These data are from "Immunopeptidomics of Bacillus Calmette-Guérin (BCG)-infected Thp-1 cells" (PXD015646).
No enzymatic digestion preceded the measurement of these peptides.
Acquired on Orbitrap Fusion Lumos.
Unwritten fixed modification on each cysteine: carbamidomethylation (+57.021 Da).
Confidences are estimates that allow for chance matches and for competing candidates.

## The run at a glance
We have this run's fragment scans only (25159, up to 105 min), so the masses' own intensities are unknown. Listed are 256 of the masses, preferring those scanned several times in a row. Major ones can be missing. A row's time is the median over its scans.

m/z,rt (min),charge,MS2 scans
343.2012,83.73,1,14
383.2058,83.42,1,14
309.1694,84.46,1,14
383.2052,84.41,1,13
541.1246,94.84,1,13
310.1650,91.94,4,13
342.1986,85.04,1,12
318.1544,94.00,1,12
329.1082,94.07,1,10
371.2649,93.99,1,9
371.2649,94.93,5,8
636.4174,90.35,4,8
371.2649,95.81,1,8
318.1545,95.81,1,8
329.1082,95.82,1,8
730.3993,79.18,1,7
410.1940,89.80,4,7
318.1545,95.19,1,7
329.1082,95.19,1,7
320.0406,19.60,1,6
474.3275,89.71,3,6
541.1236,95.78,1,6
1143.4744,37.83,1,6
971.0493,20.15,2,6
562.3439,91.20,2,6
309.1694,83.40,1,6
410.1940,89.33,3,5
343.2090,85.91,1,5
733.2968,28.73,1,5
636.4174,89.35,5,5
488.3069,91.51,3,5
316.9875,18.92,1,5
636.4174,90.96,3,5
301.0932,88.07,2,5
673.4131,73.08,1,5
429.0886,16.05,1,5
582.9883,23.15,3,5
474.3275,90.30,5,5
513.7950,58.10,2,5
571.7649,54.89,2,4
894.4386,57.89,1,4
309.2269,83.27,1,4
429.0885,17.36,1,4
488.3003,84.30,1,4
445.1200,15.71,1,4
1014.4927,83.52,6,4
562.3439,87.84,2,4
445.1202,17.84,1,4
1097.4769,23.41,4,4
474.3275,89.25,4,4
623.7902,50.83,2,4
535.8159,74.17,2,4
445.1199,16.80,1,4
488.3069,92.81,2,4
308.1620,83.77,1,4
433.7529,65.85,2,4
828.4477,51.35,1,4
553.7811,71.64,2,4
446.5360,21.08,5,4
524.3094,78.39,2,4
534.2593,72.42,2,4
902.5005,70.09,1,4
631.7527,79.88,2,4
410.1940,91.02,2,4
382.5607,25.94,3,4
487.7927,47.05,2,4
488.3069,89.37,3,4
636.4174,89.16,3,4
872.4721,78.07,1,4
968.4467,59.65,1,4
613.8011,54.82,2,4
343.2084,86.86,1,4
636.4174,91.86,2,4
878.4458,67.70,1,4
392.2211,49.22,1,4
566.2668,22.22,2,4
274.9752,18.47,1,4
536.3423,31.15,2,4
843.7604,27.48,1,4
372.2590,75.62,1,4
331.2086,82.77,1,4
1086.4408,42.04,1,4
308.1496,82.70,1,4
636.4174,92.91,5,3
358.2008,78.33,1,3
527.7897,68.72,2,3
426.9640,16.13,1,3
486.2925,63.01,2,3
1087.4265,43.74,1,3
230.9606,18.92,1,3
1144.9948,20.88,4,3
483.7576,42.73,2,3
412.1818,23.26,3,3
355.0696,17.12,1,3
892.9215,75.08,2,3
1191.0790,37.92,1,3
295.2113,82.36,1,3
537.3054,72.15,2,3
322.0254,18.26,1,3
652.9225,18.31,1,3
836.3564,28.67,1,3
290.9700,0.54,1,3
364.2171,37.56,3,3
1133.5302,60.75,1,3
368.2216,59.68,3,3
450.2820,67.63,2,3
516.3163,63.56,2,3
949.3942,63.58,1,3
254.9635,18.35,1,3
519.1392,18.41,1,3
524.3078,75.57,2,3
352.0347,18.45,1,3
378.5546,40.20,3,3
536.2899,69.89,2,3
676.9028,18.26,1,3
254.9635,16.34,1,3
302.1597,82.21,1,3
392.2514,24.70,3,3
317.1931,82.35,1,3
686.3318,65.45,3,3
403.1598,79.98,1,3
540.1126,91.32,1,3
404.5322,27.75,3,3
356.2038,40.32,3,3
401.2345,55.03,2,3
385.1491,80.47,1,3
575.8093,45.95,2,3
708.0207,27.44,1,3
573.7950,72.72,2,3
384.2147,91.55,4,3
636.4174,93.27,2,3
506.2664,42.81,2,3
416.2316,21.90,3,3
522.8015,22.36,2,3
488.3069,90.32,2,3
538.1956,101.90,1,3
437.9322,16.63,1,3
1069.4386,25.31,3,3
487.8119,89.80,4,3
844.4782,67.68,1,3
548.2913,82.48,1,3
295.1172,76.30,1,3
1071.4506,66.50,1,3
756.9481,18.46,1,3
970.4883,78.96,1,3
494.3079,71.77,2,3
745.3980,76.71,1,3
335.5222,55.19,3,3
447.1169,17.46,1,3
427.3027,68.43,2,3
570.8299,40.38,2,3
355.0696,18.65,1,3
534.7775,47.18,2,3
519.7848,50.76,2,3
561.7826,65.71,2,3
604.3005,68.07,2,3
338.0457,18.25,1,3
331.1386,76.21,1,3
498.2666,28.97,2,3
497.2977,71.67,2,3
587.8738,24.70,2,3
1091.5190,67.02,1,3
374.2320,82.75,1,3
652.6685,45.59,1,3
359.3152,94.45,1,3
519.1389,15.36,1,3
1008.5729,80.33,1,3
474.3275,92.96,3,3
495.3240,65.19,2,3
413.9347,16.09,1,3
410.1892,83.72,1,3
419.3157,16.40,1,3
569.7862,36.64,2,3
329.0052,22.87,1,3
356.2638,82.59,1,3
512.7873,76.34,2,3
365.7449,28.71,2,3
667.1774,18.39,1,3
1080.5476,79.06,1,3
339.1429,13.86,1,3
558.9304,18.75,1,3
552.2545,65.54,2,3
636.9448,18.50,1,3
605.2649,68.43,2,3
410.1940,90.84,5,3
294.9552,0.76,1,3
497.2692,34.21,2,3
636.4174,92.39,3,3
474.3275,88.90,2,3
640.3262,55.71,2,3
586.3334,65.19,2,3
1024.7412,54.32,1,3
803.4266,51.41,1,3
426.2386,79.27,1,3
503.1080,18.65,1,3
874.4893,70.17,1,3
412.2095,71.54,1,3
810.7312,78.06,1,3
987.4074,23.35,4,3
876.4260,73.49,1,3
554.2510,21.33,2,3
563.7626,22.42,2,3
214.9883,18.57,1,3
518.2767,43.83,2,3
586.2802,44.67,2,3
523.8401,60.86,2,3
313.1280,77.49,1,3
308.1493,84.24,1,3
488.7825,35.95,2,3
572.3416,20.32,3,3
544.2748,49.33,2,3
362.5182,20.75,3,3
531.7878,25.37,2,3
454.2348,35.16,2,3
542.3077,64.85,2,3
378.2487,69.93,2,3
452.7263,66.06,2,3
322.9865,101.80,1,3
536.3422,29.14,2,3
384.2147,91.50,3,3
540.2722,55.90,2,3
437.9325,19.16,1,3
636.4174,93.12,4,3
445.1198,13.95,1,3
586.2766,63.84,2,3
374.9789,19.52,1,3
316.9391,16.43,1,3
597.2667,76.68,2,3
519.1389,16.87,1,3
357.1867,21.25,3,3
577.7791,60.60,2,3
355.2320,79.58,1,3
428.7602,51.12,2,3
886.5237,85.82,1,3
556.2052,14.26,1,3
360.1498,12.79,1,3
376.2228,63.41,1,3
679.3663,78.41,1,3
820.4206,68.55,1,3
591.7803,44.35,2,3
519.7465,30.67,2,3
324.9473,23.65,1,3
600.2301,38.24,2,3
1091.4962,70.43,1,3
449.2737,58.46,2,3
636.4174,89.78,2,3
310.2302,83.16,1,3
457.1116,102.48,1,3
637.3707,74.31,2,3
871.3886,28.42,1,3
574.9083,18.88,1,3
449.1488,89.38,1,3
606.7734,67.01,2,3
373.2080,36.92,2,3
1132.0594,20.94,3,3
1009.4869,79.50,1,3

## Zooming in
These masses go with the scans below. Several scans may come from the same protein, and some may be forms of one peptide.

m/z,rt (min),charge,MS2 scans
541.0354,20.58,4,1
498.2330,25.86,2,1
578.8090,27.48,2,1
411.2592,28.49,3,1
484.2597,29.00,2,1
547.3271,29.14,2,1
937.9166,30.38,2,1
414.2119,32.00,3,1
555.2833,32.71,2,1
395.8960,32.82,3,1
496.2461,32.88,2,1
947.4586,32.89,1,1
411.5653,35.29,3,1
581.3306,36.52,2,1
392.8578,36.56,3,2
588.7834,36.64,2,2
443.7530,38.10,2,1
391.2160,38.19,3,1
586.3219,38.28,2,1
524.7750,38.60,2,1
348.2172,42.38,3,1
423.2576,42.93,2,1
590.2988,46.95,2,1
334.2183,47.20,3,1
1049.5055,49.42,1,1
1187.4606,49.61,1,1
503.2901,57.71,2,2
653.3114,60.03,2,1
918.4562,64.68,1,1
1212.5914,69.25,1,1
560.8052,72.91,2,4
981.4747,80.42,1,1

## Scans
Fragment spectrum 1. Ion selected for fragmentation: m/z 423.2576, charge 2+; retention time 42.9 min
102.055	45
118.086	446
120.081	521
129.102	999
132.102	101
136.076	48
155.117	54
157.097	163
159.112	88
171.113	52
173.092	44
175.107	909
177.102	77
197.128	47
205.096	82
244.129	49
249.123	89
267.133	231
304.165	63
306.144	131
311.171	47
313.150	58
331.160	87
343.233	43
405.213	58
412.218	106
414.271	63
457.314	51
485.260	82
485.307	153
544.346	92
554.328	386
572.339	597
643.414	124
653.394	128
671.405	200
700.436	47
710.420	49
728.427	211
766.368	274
Assigned peaks: 118.086 y1, 157.097 y2-H2O, 173.092 int. TA, 175.107 y2, 244.129 int. TAA, 331.160 int. TAAS, 343.233 b3, 414.271 b4, 457.314 a5, 485.307 b5, 544.346 a6, 554.328 b6-H2O, 572.339 b6, 643.414 a7, 653.394 b7-H2O, 671.405 b7, 700.436 a8, 710.420 b8-H2O, 728.427 b8
Proposed peptide: KLTAASVGV
Certainty: almost certain

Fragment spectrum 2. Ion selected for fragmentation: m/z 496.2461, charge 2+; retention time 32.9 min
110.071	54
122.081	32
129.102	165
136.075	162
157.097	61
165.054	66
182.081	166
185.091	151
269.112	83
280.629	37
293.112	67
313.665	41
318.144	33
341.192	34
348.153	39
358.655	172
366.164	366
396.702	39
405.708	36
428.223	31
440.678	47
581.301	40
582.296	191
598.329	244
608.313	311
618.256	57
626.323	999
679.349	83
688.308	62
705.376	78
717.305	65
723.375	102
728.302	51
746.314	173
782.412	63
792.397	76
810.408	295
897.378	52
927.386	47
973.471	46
Assigned peaks: 136.075 Imm-Y, 157.097 a2, 182.081 y1, 185.091 b2, 269.112 y2, 313.665 b6^2, 341.192 b3, 348.153 y3-H2O, 366.164 y3, 396.702 b8-H2O^2, 405.708 b8^2, 428.223 b4, 598.329 a6, 608.313 b6-H2O, 626.323 b6, 723.375 b7, 782.412 a8, 792.397 b8-H2O, 810.408 b8
Proposed peptide: SPRSPTPSY
Certainty: almost certain

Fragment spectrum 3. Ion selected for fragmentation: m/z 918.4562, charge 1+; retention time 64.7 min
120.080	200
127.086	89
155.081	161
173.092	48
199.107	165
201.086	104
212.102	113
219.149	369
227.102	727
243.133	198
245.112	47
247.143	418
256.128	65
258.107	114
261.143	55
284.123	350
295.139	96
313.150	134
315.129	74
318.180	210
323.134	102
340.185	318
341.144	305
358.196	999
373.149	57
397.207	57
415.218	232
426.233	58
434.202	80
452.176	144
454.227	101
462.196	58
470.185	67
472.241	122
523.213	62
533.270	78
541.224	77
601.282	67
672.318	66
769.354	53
Assigned peaks: 120.080 Imm-F, 127.086 int. GP-CO, 155.081 int. GP, 173.092 int. AE-CO, 199.107 int. PE-CO, 201.086 int. AE, 212.102 int. GGP, 219.149 a2, 227.102 int. PE, 243.133 y2-H2O, 247.143 b2, 258.107 int. AEG, 261.143 y2, 284.123 int. GPE, 315.129 int. AEGG, 318.180 b3, 340.185 y3-H2O, 341.144 int. EGGP, 358.196 y3, 397.207 y4-H2O, 415.218 y4, 454.227 y5-H2O, 472.241 y5, 601.282 y6, 672.318 y7, 769.354 b8-H2O
Proposed peptide: FVAEGGPEL
Certainty: almost certain

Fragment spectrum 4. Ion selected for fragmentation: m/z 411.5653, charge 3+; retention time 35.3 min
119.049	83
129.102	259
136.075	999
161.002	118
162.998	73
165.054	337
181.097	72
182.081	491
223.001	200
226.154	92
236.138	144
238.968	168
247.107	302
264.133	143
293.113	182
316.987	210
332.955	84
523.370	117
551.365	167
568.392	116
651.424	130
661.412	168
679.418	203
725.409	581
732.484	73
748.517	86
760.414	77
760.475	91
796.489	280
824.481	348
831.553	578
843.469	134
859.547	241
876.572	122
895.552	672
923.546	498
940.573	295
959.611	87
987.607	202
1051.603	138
Assigned peaks: 136.075 Imm-Y, 181.097 b2-CH4SO, 182.081 y1, 293.113 y2-NH3, 551.365 int. PVRVV, 661.412 b6-CH4SO, 679.418 int. PVRVVQ, 725.409 b6, 760.475 b7-CH4SO, 796.489 a7, 824.481 b7, 843.469 y7-NH3, 859.547 b8-CH4SO, 895.552 a8, 923.546 b8, 987.607 b9-CH4SO, 1051.603 b9
Proposed peptide: M(ox)PKPVRVVQY
Certainty: highly likely

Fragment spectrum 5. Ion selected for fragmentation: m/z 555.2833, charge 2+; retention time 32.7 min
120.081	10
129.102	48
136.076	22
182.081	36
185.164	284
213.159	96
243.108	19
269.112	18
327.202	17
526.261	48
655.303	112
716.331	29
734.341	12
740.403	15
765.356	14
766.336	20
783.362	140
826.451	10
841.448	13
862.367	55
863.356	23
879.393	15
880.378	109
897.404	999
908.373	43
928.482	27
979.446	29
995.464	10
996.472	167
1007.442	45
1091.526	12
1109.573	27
Assigned peaks: 136.076 Imm-Y, 182.081 y1, 185.164 a2, 213.159 b2, 243.108 int. NQ, 269.112 y2, 327.202 b3, 526.261 y4, 655.303 y5, 740.403 b6, 765.356 y6-H2O, 766.336 y6-NH3, 783.362 y6, 841.448 b7, 879.393 y7-H2O, 880.378 y7-NH3, 897.404 y7, 928.482 b8, 979.446 y8-NH3, 996.472 y8
Proposed peptide: LVNQERTSY
Certainty: almost certain

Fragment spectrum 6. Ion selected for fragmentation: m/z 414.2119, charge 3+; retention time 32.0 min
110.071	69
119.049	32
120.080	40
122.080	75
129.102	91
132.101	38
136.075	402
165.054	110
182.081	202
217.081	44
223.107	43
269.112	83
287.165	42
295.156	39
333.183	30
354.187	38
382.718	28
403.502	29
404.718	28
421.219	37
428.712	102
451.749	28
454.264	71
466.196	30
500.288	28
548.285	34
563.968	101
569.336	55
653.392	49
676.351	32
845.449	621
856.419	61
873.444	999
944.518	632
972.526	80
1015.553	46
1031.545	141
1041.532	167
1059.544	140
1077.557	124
Assigned peaks: 110.071 Imm-H, 136.075 Imm-Y, 182.081 y1, 269.112 y2, 287.165 b4^2, 428.712 b6-NH3^2, 845.449 a6, 856.419 b6-NH3, 873.444 b6, 1031.545 a8, 1041.532 b8-H2O, 1059.544 b8, 1077.557 y8
Proposed peptide: YPRRYHVSY
Certainty: almost certain

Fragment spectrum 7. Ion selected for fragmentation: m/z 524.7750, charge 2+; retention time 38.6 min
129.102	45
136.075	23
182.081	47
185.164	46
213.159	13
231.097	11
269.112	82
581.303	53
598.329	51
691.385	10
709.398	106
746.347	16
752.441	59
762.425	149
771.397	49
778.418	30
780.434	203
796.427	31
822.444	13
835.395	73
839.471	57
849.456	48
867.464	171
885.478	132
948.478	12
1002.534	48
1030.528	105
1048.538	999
Assigned peaks: 136.075 Imm-Y, 182.081 y1, 269.112 y2, 581.303 b5, 691.385 b6-H2O, 709.398 b6, 752.441 a7, 762.425 b7-H2O, 780.434 b7, 839.471 a8, 849.456 b8-H2O, 867.464 b8, 1048.538 parent
Proposed peptide: (pyro)-QLRAEKASY
Certainty: almost certain

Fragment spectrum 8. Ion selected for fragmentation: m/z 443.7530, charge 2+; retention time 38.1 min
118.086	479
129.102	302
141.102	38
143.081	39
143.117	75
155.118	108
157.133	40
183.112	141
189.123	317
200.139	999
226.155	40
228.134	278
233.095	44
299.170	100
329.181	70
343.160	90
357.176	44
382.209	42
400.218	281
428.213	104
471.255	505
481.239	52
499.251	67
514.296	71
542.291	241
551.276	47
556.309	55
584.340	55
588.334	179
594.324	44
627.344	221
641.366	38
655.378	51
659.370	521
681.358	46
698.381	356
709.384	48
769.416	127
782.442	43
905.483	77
Assigned peaks: 118.086 y1, 143.081 int. AA, 189.123 y2, 200.139 a2, 228.134 b2, 299.170 b3, 329.181 int. AKE, 343.160 int. EAAA, 400.218 int. AKEA, 556.309 b5, 588.334 y6, 627.344 b6, 641.366 y7-H2O, 659.370 y7, 681.358 b7-NH3, 698.381 b7, 769.416 b8
Proposed peptide: NLAKEAAAV
Certainty: almost certain

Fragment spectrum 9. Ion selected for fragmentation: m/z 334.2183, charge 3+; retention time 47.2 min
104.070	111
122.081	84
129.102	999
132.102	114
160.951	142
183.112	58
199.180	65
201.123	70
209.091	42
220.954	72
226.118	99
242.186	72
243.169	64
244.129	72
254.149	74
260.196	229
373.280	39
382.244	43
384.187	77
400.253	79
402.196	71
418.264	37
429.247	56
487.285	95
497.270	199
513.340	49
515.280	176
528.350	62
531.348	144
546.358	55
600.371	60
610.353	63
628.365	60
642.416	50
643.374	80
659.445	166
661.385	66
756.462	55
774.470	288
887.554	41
Assigned peaks: 132.102 y1, 199.180 a2, 242.186 y2-H2O, 243.169 y2-NH3, 260.196 y2, 373.280 y3, 400.253 int. KGTI, 402.196 int. DKGT, 513.340 y5-H2O, 531.348 y5, 600.371 a6, 610.353 b6-H2O, 628.365 b6, 642.416 y6-NH3, 659.445 y6, 756.462 y7-H2O, 774.470 y7, 887.554 y8
Proposed peptide: ILDKGTIKL
Certainty: almost certain

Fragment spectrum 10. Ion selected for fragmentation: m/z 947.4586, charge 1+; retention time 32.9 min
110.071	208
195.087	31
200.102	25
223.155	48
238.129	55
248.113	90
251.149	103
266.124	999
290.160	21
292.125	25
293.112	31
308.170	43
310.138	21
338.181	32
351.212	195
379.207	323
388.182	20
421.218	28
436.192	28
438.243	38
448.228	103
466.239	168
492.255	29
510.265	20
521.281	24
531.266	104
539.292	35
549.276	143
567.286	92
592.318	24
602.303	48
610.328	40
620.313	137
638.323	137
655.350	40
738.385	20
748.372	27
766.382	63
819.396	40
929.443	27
Assigned peaks: 110.071 Imm-H, 195.087 int. GH, 200.102 int. AQ, 223.155 int. HL-CO, 238.129 a3, 251.149 int. HL, 266.124 b3, 308.170 int. GHL, 310.138 y2, 338.181 int. HLS, 351.212 a4, 379.207 b4, 388.182 int. STAQ, 438.243 a5, 448.228 b5-H2O, 466.239 b5, 539.292 a6, 549.276 b6-H2O, 567.286 b6, 610.328 a7, 620.313 b7-H2O, 638.323 b7, 738.385 a8, 748.372 b8-H2O, 766.382 b8, 819.396 y7, 929.443 parent-H2O
Proposed peptide: AGHLSTAQY
Certainty: almost certain

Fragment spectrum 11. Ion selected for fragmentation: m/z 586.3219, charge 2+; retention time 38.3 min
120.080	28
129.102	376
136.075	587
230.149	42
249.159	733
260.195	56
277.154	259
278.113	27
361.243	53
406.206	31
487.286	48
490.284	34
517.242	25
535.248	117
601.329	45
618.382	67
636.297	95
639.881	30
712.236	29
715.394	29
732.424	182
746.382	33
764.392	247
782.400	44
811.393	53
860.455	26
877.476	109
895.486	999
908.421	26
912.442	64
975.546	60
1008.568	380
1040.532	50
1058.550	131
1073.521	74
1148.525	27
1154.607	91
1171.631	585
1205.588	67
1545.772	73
Assigned peaks: 136.075 Imm-Y, 230.149 int. TK, 249.159 a2, 260.195 y2, 277.154 b2, 278.113 int. YN, 361.243 y3, 406.206 b6^2, 487.286 int. KETK, 490.284 y4, 535.248 int. YNKE, 618.382 y5, 715.394 y6-NH3, 732.424 y6, 811.393 b6, 877.476 y7-H2O, 895.486 y7, 912.442 b7, 1008.568 y8, 1040.532 b8, 1171.631 parent
Proposed peptide: YLYNKETKL
Certainty: almost certain

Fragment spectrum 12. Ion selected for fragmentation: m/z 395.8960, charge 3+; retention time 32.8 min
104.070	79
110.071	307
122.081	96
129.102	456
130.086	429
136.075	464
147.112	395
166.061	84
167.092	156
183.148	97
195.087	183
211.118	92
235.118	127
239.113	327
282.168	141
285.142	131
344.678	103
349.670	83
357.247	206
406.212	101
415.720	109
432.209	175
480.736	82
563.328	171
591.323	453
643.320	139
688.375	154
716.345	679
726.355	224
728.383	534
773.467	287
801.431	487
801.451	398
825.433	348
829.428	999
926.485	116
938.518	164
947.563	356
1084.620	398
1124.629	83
Assigned peaks: 110.071 Imm-H, 129.102 y1-H2O, 130.086 y1-NH3, 147.112 y1, 211.118 a2, 239.113 b2, 285.142 b5^2, 349.670 b6-H2O^2, 357.247 y3, 406.212 b7-H2O^2, 716.345 b6, 801.431 a7, 829.428 b7, 926.485 b8, 947.563 y8, 1084.620 y9
Proposed peptide: THSSRFIPLK
Certainty: almost certain

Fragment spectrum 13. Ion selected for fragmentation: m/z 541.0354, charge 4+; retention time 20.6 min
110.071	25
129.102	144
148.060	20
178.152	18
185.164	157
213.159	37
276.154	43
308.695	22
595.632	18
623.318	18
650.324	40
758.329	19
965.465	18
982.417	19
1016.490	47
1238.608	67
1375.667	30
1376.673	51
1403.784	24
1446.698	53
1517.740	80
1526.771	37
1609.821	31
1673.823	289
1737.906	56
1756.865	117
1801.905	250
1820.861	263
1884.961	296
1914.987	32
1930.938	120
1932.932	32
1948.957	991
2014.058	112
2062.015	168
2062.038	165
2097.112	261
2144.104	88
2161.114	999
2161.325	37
Assigned peaks: 110.071 Imm-H, 148.060 y1, 185.164 a2, 213.159 b2, 276.154 y2, 650.324 y17^3, 758.329 y6, 982.417 y8, 1238.608 y10, 1375.667 y11, 1403.784 b13, 1446.698 y12, 1517.740 y13, 1673.823 y15, 1756.865 y16-CH4SO, 1820.861 y16, 1884.961 y17-CH4SO, 1930.938 y17-H2O, 1948.957 y17, 2014.058 b18, 2062.038 y18, 2161.114 parent
Proposed peptide: VIKM(ox)GVAAHKKSHEESHKE
Certainty: almost certain

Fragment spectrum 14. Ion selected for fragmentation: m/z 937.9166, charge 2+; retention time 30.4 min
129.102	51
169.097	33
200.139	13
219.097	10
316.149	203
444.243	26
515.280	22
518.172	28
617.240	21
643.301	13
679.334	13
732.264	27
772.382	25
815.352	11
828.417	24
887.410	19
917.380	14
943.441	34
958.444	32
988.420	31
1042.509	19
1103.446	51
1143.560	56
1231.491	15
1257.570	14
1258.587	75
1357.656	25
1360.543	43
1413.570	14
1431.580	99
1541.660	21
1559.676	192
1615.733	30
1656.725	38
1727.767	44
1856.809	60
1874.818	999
Assigned peaks: 169.097 int. PA, 200.139 int. KA, 219.097 y2, 316.149 y3, 444.243 y4, 515.280 y5, 518.172 b5, 617.240 b6, 679.334 y14^2, 732.264 b7, 772.382 y8, 887.410 y9, 917.380 b9, 958.444 y10, 988.420 b10, 1103.446 b11, 1143.560 y12, 1258.587 y13, 1357.656 y14, 1360.543 b14, 1413.570 b15-H2O, 1431.580 b15, 1541.660 b16-H2O, 1559.676 b16, 1615.733 y16, 1656.725 b17, 1727.767 b18, 1874.818 parent
Proposed peptide: GSDEEVDGKADGAEAKPAE
Certainty: almost certain

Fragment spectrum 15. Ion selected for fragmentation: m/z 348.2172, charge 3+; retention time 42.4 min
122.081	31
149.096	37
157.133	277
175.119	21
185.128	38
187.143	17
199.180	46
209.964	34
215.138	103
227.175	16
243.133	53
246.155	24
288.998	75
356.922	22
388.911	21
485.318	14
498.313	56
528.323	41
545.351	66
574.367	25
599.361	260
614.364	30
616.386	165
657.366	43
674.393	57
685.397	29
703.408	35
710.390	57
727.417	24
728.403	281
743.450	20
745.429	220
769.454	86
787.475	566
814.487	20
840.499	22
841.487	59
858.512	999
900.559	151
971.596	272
Assigned peaks: 157.133 a2, 185.128 b2, 187.143 int. TI-CO, 199.180 int. LL-CO, 215.138 int. TI, 227.175 int. LL, 243.133 int. LE, 246.155 y2, 498.313 y4-NH3, 599.361 y5-NH3, 616.386 y5, 727.417 y6-H2O, 728.403 y6-NH3, 745.429 y6, 840.499 y7-H2O, 841.487 y7-NH3, 858.512 y7, 971.596 y8
Proposed peptide: ALLETIRRA
Certainty: almost certain

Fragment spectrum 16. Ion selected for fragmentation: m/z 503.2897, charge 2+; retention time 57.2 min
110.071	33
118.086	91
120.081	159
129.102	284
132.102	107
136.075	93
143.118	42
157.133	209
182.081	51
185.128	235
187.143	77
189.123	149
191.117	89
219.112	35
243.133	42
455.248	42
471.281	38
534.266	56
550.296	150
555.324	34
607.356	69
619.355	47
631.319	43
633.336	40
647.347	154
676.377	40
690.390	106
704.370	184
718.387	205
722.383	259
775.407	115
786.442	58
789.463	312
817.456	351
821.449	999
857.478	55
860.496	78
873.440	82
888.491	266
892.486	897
Assigned peaks: 118.086 y1, 136.075 Imm-Y, 157.133 a2, 185.128 b2, 189.123 y2, 534.266 int. VDRY, 555.324 b5, 607.356 y5, 690.390 a6, 704.370 y6-H2O, 718.387 b6, 722.383 y6, 789.463 a7, 817.456 b7, 821.449 y7, 860.496 a8, 888.491 b8, 892.486 y8
Proposed peptide: IAVDRYVAV
Certainty: almost certain
Probable co-eluting peptide: LLDHAPPEI, 2+, precursor 502.77. Ions: 132.102 y1, 455.248 y4, 550.296 b5, 647.347 b6, 873.440 b8

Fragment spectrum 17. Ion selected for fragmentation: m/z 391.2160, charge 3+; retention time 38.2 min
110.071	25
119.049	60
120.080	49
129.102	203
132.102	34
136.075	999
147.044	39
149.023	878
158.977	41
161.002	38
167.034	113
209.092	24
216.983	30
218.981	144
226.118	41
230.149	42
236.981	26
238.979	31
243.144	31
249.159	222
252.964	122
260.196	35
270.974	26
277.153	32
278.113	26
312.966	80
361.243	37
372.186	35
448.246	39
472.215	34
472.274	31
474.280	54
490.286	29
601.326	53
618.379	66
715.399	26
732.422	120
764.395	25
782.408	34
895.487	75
The same neutral mass as scan 11, in a different charge state and at about the same time. The peaks in common include scan 11's b2, y2, y3, y4, y5, y6 and y7.
Assigned peaks: 132.102 y1, 136.075 Imm-Y, 230.149 int. TK, 243.144 int. NK, 249.159 a2, 260.196 y2, 277.153 b2, 278.113 int. YN, 361.243 y3, 372.186 int. NKE, 448.246 y7^2, 472.274 y4-H2O, 490.286 y4, 618.379 y5, 715.399 y6-NH3, 732.422 y6, 895.487 y7
Proposed peptide: YLYNKETKL
Certainty: almost certain

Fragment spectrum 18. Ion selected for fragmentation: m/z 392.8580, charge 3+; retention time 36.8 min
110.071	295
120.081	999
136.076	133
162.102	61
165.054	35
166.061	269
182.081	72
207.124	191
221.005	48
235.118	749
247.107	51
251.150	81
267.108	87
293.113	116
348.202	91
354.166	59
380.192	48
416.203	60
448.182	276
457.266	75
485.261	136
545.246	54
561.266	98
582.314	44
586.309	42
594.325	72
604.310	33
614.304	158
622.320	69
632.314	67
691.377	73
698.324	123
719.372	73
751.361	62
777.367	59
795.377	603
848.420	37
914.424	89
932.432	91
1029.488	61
Assigned peaks: 110.071 Imm-H, 120.081 Imm-F, 136.076 Imm-Y, 182.081 y1, 207.124 int. PH-CO, 235.118 int. PH, 251.150 int. HI, 267.108 int. HE, 293.113 y2-H2O, 348.202 int. PHI, 380.192 int. IHE, 448.182 y3, 485.261 int. HPHI, 561.266 y4, 582.314 int. PHPHI, 614.304 int. PHIHE, 698.324 y5, 719.372 int. PHPHIH, 777.367 y6-H2O, 795.377 y6, 914.424 y7-H2O, 932.432 y7, 1029.488 y8
Proposed peptide: FPHPHIHEY
Certainty: almost certain

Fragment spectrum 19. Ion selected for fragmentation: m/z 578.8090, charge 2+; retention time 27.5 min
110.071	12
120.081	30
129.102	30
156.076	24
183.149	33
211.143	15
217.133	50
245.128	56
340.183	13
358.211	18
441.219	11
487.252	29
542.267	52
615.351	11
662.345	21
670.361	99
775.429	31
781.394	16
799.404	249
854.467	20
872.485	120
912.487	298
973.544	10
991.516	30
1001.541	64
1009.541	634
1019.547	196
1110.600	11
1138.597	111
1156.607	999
Assigned peaks: 110.071 Imm-H, 120.081 Imm-F, 156.076 y1, 183.149 int. PI-CO, 211.143 int. PI, 217.133 a2, 245.128 b2, 340.183 int. PIE, 358.211 b3, 441.219 y3, 487.252 b4, 542.267 y4, 615.351 b5, 670.361 y5, 781.394 y6-H2O, 799.404 y6, 912.487 y7, 973.544 a8, 1001.541 b8, 1009.541 y8, 1156.607 parent
Proposed peptide: FPIEKTREH
Certainty: almost certain

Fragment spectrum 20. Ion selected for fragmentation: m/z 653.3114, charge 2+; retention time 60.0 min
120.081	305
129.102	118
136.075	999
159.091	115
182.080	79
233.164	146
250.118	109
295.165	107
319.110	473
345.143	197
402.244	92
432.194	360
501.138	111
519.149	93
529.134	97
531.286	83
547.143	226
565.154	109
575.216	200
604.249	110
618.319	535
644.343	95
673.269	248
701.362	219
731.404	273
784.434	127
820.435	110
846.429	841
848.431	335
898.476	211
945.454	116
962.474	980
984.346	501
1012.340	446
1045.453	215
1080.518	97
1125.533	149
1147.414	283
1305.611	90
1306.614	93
Assigned peaks: none
Proposed peptide: no peptide assigned

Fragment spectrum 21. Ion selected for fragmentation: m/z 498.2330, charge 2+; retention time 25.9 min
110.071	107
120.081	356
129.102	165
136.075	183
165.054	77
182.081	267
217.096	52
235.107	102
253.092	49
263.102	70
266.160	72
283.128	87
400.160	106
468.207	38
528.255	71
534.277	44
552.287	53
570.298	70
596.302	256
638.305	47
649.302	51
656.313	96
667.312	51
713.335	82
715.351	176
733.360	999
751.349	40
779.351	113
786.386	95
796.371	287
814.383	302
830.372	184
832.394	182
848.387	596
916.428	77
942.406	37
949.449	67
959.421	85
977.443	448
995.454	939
Assigned peaks: 110.071 Imm-H, 120.081 Imm-F, 136.075 Imm-Y, 182.081 y1, 235.107 a2, 253.092 int. DH, 263.102 b2, 266.160 int. HK, 283.128 y2, 400.160 b3, 468.207 y4, 528.255 b4, 596.302 y5, 638.305 b5-H2O, 656.313 b5, 713.335 b6, 715.351 y6-H2O, 733.360 y6, 786.386 a7, 796.371 b7-H2O, 814.383 b7, 830.372 y7-H2O, 848.387 y7, 995.454 parent
Proposed peptide: FDHKQGTY
Certainty: almost certain

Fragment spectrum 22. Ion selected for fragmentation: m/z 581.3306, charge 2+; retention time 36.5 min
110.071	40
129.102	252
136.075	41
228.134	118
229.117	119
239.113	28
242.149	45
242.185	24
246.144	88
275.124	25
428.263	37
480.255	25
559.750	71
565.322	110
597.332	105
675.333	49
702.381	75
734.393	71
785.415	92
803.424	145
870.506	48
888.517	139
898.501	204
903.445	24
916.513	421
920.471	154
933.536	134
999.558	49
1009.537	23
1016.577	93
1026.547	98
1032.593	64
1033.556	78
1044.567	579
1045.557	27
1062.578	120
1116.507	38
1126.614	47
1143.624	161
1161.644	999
Assigned peaks: 110.071 Imm-H, 228.134 y2-H2O, 229.117 y2-NH3, 239.113 int. HT, 242.149 int. LQ, 242.185 b2, 246.144 y2, 275.124 int. HH, 428.263 b3, 480.255 int. HTLQ, 565.322 b4, 597.332 y5, 702.381 b5, 734.393 y6, 785.415 b6-H2O, 803.424 b6, 888.517 a7, 898.501 b7-H2O, 903.445 y7-NH3, 916.513 b7, 920.471 y7, 1016.577 a8, 1033.556 y8, 1044.567 b8, 1161.644 parent
Proposed peptide: KLWHHTLQV
Certainty: almost certain

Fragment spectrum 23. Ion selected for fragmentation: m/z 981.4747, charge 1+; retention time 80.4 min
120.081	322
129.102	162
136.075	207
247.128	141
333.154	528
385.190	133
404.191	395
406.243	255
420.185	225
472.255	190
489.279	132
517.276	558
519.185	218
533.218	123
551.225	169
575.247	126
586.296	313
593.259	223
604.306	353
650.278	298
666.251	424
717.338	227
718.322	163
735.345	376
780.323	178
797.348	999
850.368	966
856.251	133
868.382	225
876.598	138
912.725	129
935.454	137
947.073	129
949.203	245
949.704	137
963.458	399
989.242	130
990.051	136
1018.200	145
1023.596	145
Assigned peaks: 120.081 Imm-F, 247.128 y2, 333.154 int. FGQ, 404.191 int. AFGQ, 420.185 int. FGQS, 489.279 a5, 517.276 b5, 575.247 y5-H2O, 586.296 b6-H2O, 593.259 y5, 604.306 b6, 650.278 y6, 717.338 b7-H2O, 718.322 b7-NH3, 735.345 b7, 780.323 y7-NH3, 797.348 y7, 850.368 b8, 868.382 y8, 963.458 parent-H2O
Proposed peptide: IAFGQSMDL
Certainty: highly likely
Other candidates: ALFGTNMDI, less likely

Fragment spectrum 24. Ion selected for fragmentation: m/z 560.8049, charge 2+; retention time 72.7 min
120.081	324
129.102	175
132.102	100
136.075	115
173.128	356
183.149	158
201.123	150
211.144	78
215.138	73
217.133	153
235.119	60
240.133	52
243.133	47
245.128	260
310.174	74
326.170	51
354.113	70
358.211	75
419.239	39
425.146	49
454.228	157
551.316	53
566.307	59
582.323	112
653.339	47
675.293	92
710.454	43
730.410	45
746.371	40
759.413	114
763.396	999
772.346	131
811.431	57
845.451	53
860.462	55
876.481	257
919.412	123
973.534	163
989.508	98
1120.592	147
Assigned peaks: 120.081 Imm-F, 136.075 Imm-Y, 183.149 int. PI-CO, 211.144 int. PI, 217.133 a2, 245.128 b2, 310.174 y2, 326.170 int. IPD, 358.211 b3, 454.228 int. PDLQ, 551.316 y4, 582.323 int. PDLQK, 746.371 y6-NH3, 763.396 y6, 811.431 b7, 876.481 y7, 973.534 y8, 1120.592 parent
Proposed peptide: FPIPDLQKY
Certainty: almost certain

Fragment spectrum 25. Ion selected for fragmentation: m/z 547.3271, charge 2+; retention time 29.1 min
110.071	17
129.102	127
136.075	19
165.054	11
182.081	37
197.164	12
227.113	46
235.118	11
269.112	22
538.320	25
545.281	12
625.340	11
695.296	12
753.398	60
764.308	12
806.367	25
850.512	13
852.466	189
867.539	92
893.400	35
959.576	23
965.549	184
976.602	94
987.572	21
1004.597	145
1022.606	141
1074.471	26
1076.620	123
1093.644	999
Assigned peaks: 110.071 Imm-H, 227.113 y2, 538.320 parent-H2O^2, 625.340 y5, 753.398 y6, 850.512 b7-NH3, 852.466 y7, 867.539 b7, 965.549 y8, 976.602 a8, 987.572 b8-NH3, 1004.597 b8, 1093.644 parent
Proposed peptide: KLVQRLEHA
Certainty: almost certain

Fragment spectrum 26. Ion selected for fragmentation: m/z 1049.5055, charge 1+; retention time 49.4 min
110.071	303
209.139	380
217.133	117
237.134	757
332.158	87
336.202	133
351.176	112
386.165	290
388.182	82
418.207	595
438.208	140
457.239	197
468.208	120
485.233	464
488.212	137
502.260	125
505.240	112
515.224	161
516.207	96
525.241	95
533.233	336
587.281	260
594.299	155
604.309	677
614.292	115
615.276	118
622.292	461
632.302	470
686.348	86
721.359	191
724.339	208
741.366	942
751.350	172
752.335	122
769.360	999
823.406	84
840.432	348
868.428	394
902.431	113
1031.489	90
Assigned peaks: 110.071 Imm-H, 217.133 a2, 332.158 b3, 336.202 int. VHV, 351.176 int. NVH, 386.165 int. PSSN, 388.182 int. SSNV, 418.207 y3, 438.208 int. SNVH, 485.233 int. PSSNV, 505.240 a5, 515.224 b5-H2O, 516.207 b5-NH3, 533.233 b5, 604.309 a6, 614.292 b6-H2O, 615.276 b6-NH3, 622.292 int. PSSNVH, 632.302 b6, 741.366 a7, 751.350 b7-H2O, 752.335 b7-NH3, 769.360 b7, 840.432 a8, 868.428 b8, 902.431 y8, 1031.489 parent-H2O
Proposed peptide: FPSSNVHVY
Certainty: almost certain

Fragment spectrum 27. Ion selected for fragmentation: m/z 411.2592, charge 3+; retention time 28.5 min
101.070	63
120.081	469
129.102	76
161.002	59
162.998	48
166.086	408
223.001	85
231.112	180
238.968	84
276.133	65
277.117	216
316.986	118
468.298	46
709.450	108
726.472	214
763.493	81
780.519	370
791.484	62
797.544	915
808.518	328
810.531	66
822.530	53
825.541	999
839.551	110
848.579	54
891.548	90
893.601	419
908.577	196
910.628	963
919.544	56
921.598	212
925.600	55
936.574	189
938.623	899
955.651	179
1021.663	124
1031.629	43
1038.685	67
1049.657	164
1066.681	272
Assigned peaks: 101.070 Imm-Q, 120.081 Imm-F, 129.102 b2^2, 166.086 y1, 276.133 y2-H2O, 277.117 y2-NH3, 709.450 b6-NH3, 726.472 b6, 797.544 a7, 808.518 b7-NH3, 825.541 b7, 910.628 a8, 921.598 b8-NH3, 938.623 b8, 1038.685 a9, 1049.657 b9-NH3, 1066.681 b9
Proposed peptide: KKRKGQVIQF
Certainty: almost certain

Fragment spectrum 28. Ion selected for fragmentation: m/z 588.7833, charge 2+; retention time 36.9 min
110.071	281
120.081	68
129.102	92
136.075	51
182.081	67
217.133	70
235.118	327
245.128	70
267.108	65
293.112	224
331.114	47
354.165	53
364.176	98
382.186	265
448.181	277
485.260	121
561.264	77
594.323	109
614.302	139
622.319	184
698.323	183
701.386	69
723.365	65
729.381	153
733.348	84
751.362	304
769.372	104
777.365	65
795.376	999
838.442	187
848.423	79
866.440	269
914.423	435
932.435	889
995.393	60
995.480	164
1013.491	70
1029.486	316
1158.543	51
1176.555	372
The same neutral mass as scan 18, in a different charge state and at about the same time. The peaks in common include scan 18's y1, y3, y4, y5, y6, y7 and y8.
Assigned peaks: 110.071 Imm-H, 120.081 Imm-F, 136.075 Imm-Y, 182.081 y1, 217.133 a2, 235.118 int. PH, 245.128 b2, 267.108 int. HE, 293.112 y2-H2O, 364.176 b3-H2O, 382.186 b3, 448.181 y3, 485.260 int. HPHI, 561.264 y4, 614.302 int. PHIHE, 698.323 y5, 701.386 a6, 729.381 b6, 777.365 y6-H2O, 795.376 y6, 838.442 a7, 848.423 b7-H2O, 866.440 b7, 914.423 y7-H2O, 932.435 y7, 995.480 b8, 1029.486 y8, 1176.555 parent
Proposed peptide: FPHPHIHEY
Certainty: almost certain

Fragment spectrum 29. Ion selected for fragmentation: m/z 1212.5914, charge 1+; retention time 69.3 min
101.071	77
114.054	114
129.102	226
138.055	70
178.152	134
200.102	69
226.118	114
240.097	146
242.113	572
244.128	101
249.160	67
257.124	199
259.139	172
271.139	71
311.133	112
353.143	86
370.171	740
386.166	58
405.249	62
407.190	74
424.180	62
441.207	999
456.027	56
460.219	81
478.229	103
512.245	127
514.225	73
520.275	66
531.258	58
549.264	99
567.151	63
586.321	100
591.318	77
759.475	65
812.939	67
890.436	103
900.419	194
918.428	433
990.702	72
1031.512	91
Assigned peaks: 101.071 Imm-Q, 114.054 b1, 200.102 int. QA, 242.113 b2, 244.128 int. DK, 257.124 int. QQ, 271.139 int. QAA, 370.171 b3, 386.166 int. QAAD, 405.249 int. KYL, 407.190 int. DKY, 441.207 b4, 478.229 int. ADKY, 512.245 b5, 520.275 int. DKYL, 586.321 y4, 890.436 a8, 900.419 b8-H2O, 918.428 b8, 1031.512 b9
Proposed peptide: (ac)-AQQAADKYLY
Certainty: almost certain

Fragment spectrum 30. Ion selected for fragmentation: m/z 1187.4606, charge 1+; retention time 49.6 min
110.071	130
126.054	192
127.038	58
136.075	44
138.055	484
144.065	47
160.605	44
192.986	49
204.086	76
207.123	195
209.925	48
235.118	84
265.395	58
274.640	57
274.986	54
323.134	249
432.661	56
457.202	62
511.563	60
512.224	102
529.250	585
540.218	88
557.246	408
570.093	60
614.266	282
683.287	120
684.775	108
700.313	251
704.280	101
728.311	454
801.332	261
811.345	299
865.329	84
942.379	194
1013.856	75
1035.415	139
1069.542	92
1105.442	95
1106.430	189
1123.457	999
Assigned peaks: 110.071 Imm-H, 136.075 Imm-Y, 323.134 b3, 529.250 a5, 540.218 b5-NH3, 557.246 b5, 614.266 b6, 700.313 a7, 704.280 y6-CH4SO, 728.311 b7, 801.332 y7-CH4SO, 811.345 b8-CH4SO, 865.329 y7, 1123.457 parent-CH4SO
Proposed peptide: (pyro)-QPNPHGNM(ox)MY
Certainty: more likely than not
Other candidates: (pyro)-QPNPHGNMM(ox)Y, less likely

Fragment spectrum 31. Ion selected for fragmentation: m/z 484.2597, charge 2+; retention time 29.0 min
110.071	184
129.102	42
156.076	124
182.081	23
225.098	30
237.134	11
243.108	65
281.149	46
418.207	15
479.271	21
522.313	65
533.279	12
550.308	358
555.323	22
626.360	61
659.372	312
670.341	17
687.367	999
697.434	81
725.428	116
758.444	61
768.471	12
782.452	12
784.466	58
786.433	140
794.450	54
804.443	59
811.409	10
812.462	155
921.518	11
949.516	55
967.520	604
Assigned peaks: 110.071 Imm-H, 182.081 y1, 237.134 b2-NH3, 281.149 y2, 418.207 y3, 479.271 b5, 522.313 a6, 533.279 b6-NH3, 550.308 b6, 659.372 a7, 670.341 b7-NH3, 687.367 b7, 758.444 a8, 786.433 b8, 811.409 y8
Proposed peptide: RPGPAAHVY
Certainty: almost certain

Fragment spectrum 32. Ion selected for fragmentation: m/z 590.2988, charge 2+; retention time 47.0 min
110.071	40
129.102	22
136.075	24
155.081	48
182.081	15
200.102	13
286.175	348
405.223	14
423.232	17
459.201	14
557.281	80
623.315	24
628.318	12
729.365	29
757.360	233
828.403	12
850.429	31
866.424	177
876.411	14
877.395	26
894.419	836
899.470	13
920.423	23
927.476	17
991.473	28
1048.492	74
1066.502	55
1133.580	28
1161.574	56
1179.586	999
Assigned peaks: 110.071 Imm-H, 155.081 int. PG, 286.175 y3, 405.223 y4-H2O, 423.232 y4, 557.281 b4, 623.315 y6, 628.318 b5, 729.365 a6, 757.360 b6, 866.424 a7, 876.411 b7-H2O, 877.395 b7-NH3, 894.419 b7, 991.473 b8, 1048.492 b9, 1179.586 parent
Proposed peptide: RVWDAEHPGL
Certainty: almost certain

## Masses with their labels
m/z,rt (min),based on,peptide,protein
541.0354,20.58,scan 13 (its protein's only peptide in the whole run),VIKM(ox)GVAAHKKSHEESHKE,S100A8 (rests on one peptide)
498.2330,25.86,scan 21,FDHKQGTY,EIF3CL (or a close relative)
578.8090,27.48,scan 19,FPIEKTREH,CTDP1
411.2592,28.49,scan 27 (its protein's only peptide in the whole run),KKRKGQVIQF,RPL36A (or a close relative) (rests on one peptide)
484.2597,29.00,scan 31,RPGPAAHVY,EIF4G1
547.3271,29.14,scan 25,KLVQRLEHA,TLN1
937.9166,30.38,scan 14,GSDEEVDGKADGAEAKPAE,MYH9
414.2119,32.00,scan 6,YPRRYHVSY,MAP3K2
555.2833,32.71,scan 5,LVNQERTSY,NLRP3
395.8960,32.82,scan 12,THSSRFIPLK,RPS15
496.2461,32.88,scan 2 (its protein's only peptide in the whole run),SPRSPTPSY,MAST4 (rests on one peptide)
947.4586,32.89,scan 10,AGHLSTAQY,EIF4G1
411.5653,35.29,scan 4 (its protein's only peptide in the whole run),M(ox)PKPVRVVQY,ACTR10 (rests on one peptide)
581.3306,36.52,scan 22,KLWHHTLQV,DUS1L
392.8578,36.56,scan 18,FPHPHIHEY,FHIP2A (or a close relative)
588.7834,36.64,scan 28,FPHPHIHEY,FHIP2A (or a close relative)
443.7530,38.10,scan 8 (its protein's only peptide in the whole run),NLAKEAAAV,MAT2B (rests on one peptide)
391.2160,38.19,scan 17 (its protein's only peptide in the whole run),YLYNKETKL,PTPRC (rests on one peptide)
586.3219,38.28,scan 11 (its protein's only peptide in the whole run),YLYNKETKL,PTPRC (rests on one peptide)
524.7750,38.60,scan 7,(pyro)-QLRAEKASY,NUMA1
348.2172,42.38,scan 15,ALLETIRRA,GPR35
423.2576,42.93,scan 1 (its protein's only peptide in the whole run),KLTAASVGV,SOD2 (rests on one peptide)
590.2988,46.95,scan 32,RVWDAEHPGL,NUP210
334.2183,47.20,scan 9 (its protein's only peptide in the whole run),ILDKGTIKL,CPAMD8 (rests on one peptide)
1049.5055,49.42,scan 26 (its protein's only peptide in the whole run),FPSSNVHVY,DNAJB12 (rests on one peptide)
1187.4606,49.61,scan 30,(pyro)-QPNPHGNM(ox)MY (site uncertain),KAT6A
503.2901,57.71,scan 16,IAVDRYVAV,GPR35
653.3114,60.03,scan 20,no label,-
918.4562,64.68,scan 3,FVAEGGPEL,SUGP1
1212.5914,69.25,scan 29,(ac)-AQQAADKYLY,MYH9
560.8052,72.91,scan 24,FPIPDLQKY,IDE
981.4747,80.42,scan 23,IAFGQSMDL,MAP3K2

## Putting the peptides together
- Scans 6 and 23: 2 peptides of Mitogen-activated protein kinase kinase kinase 2 (MAP3K2, Q9Y2U5, Homo sapiens). These scans cover residues 74-82 and 264-272 of its 619 residues.
- Scans 10 and 31: 2 peptides of Eukaryotic translation initiation factor 4 gamma 1 (EIF4G1, Q04637, Homo sapiens). These scans cover residues 73-81 and 1307-1315 of its 1599 residues.
- Scans 14 and 29: 2 peptides of Myosin-9 (MYH9, P35579, Homo sapiens). These scans cover residues 2-11 and 1942-1960 of its 1960 residues.
- Scans 15 and 16: 2 peptides of G-protein coupled receptor 35 (GPR35, Q9HC97, Homo sapiens). These scans cover residues 110-118 and 249-257 of its 309 residues.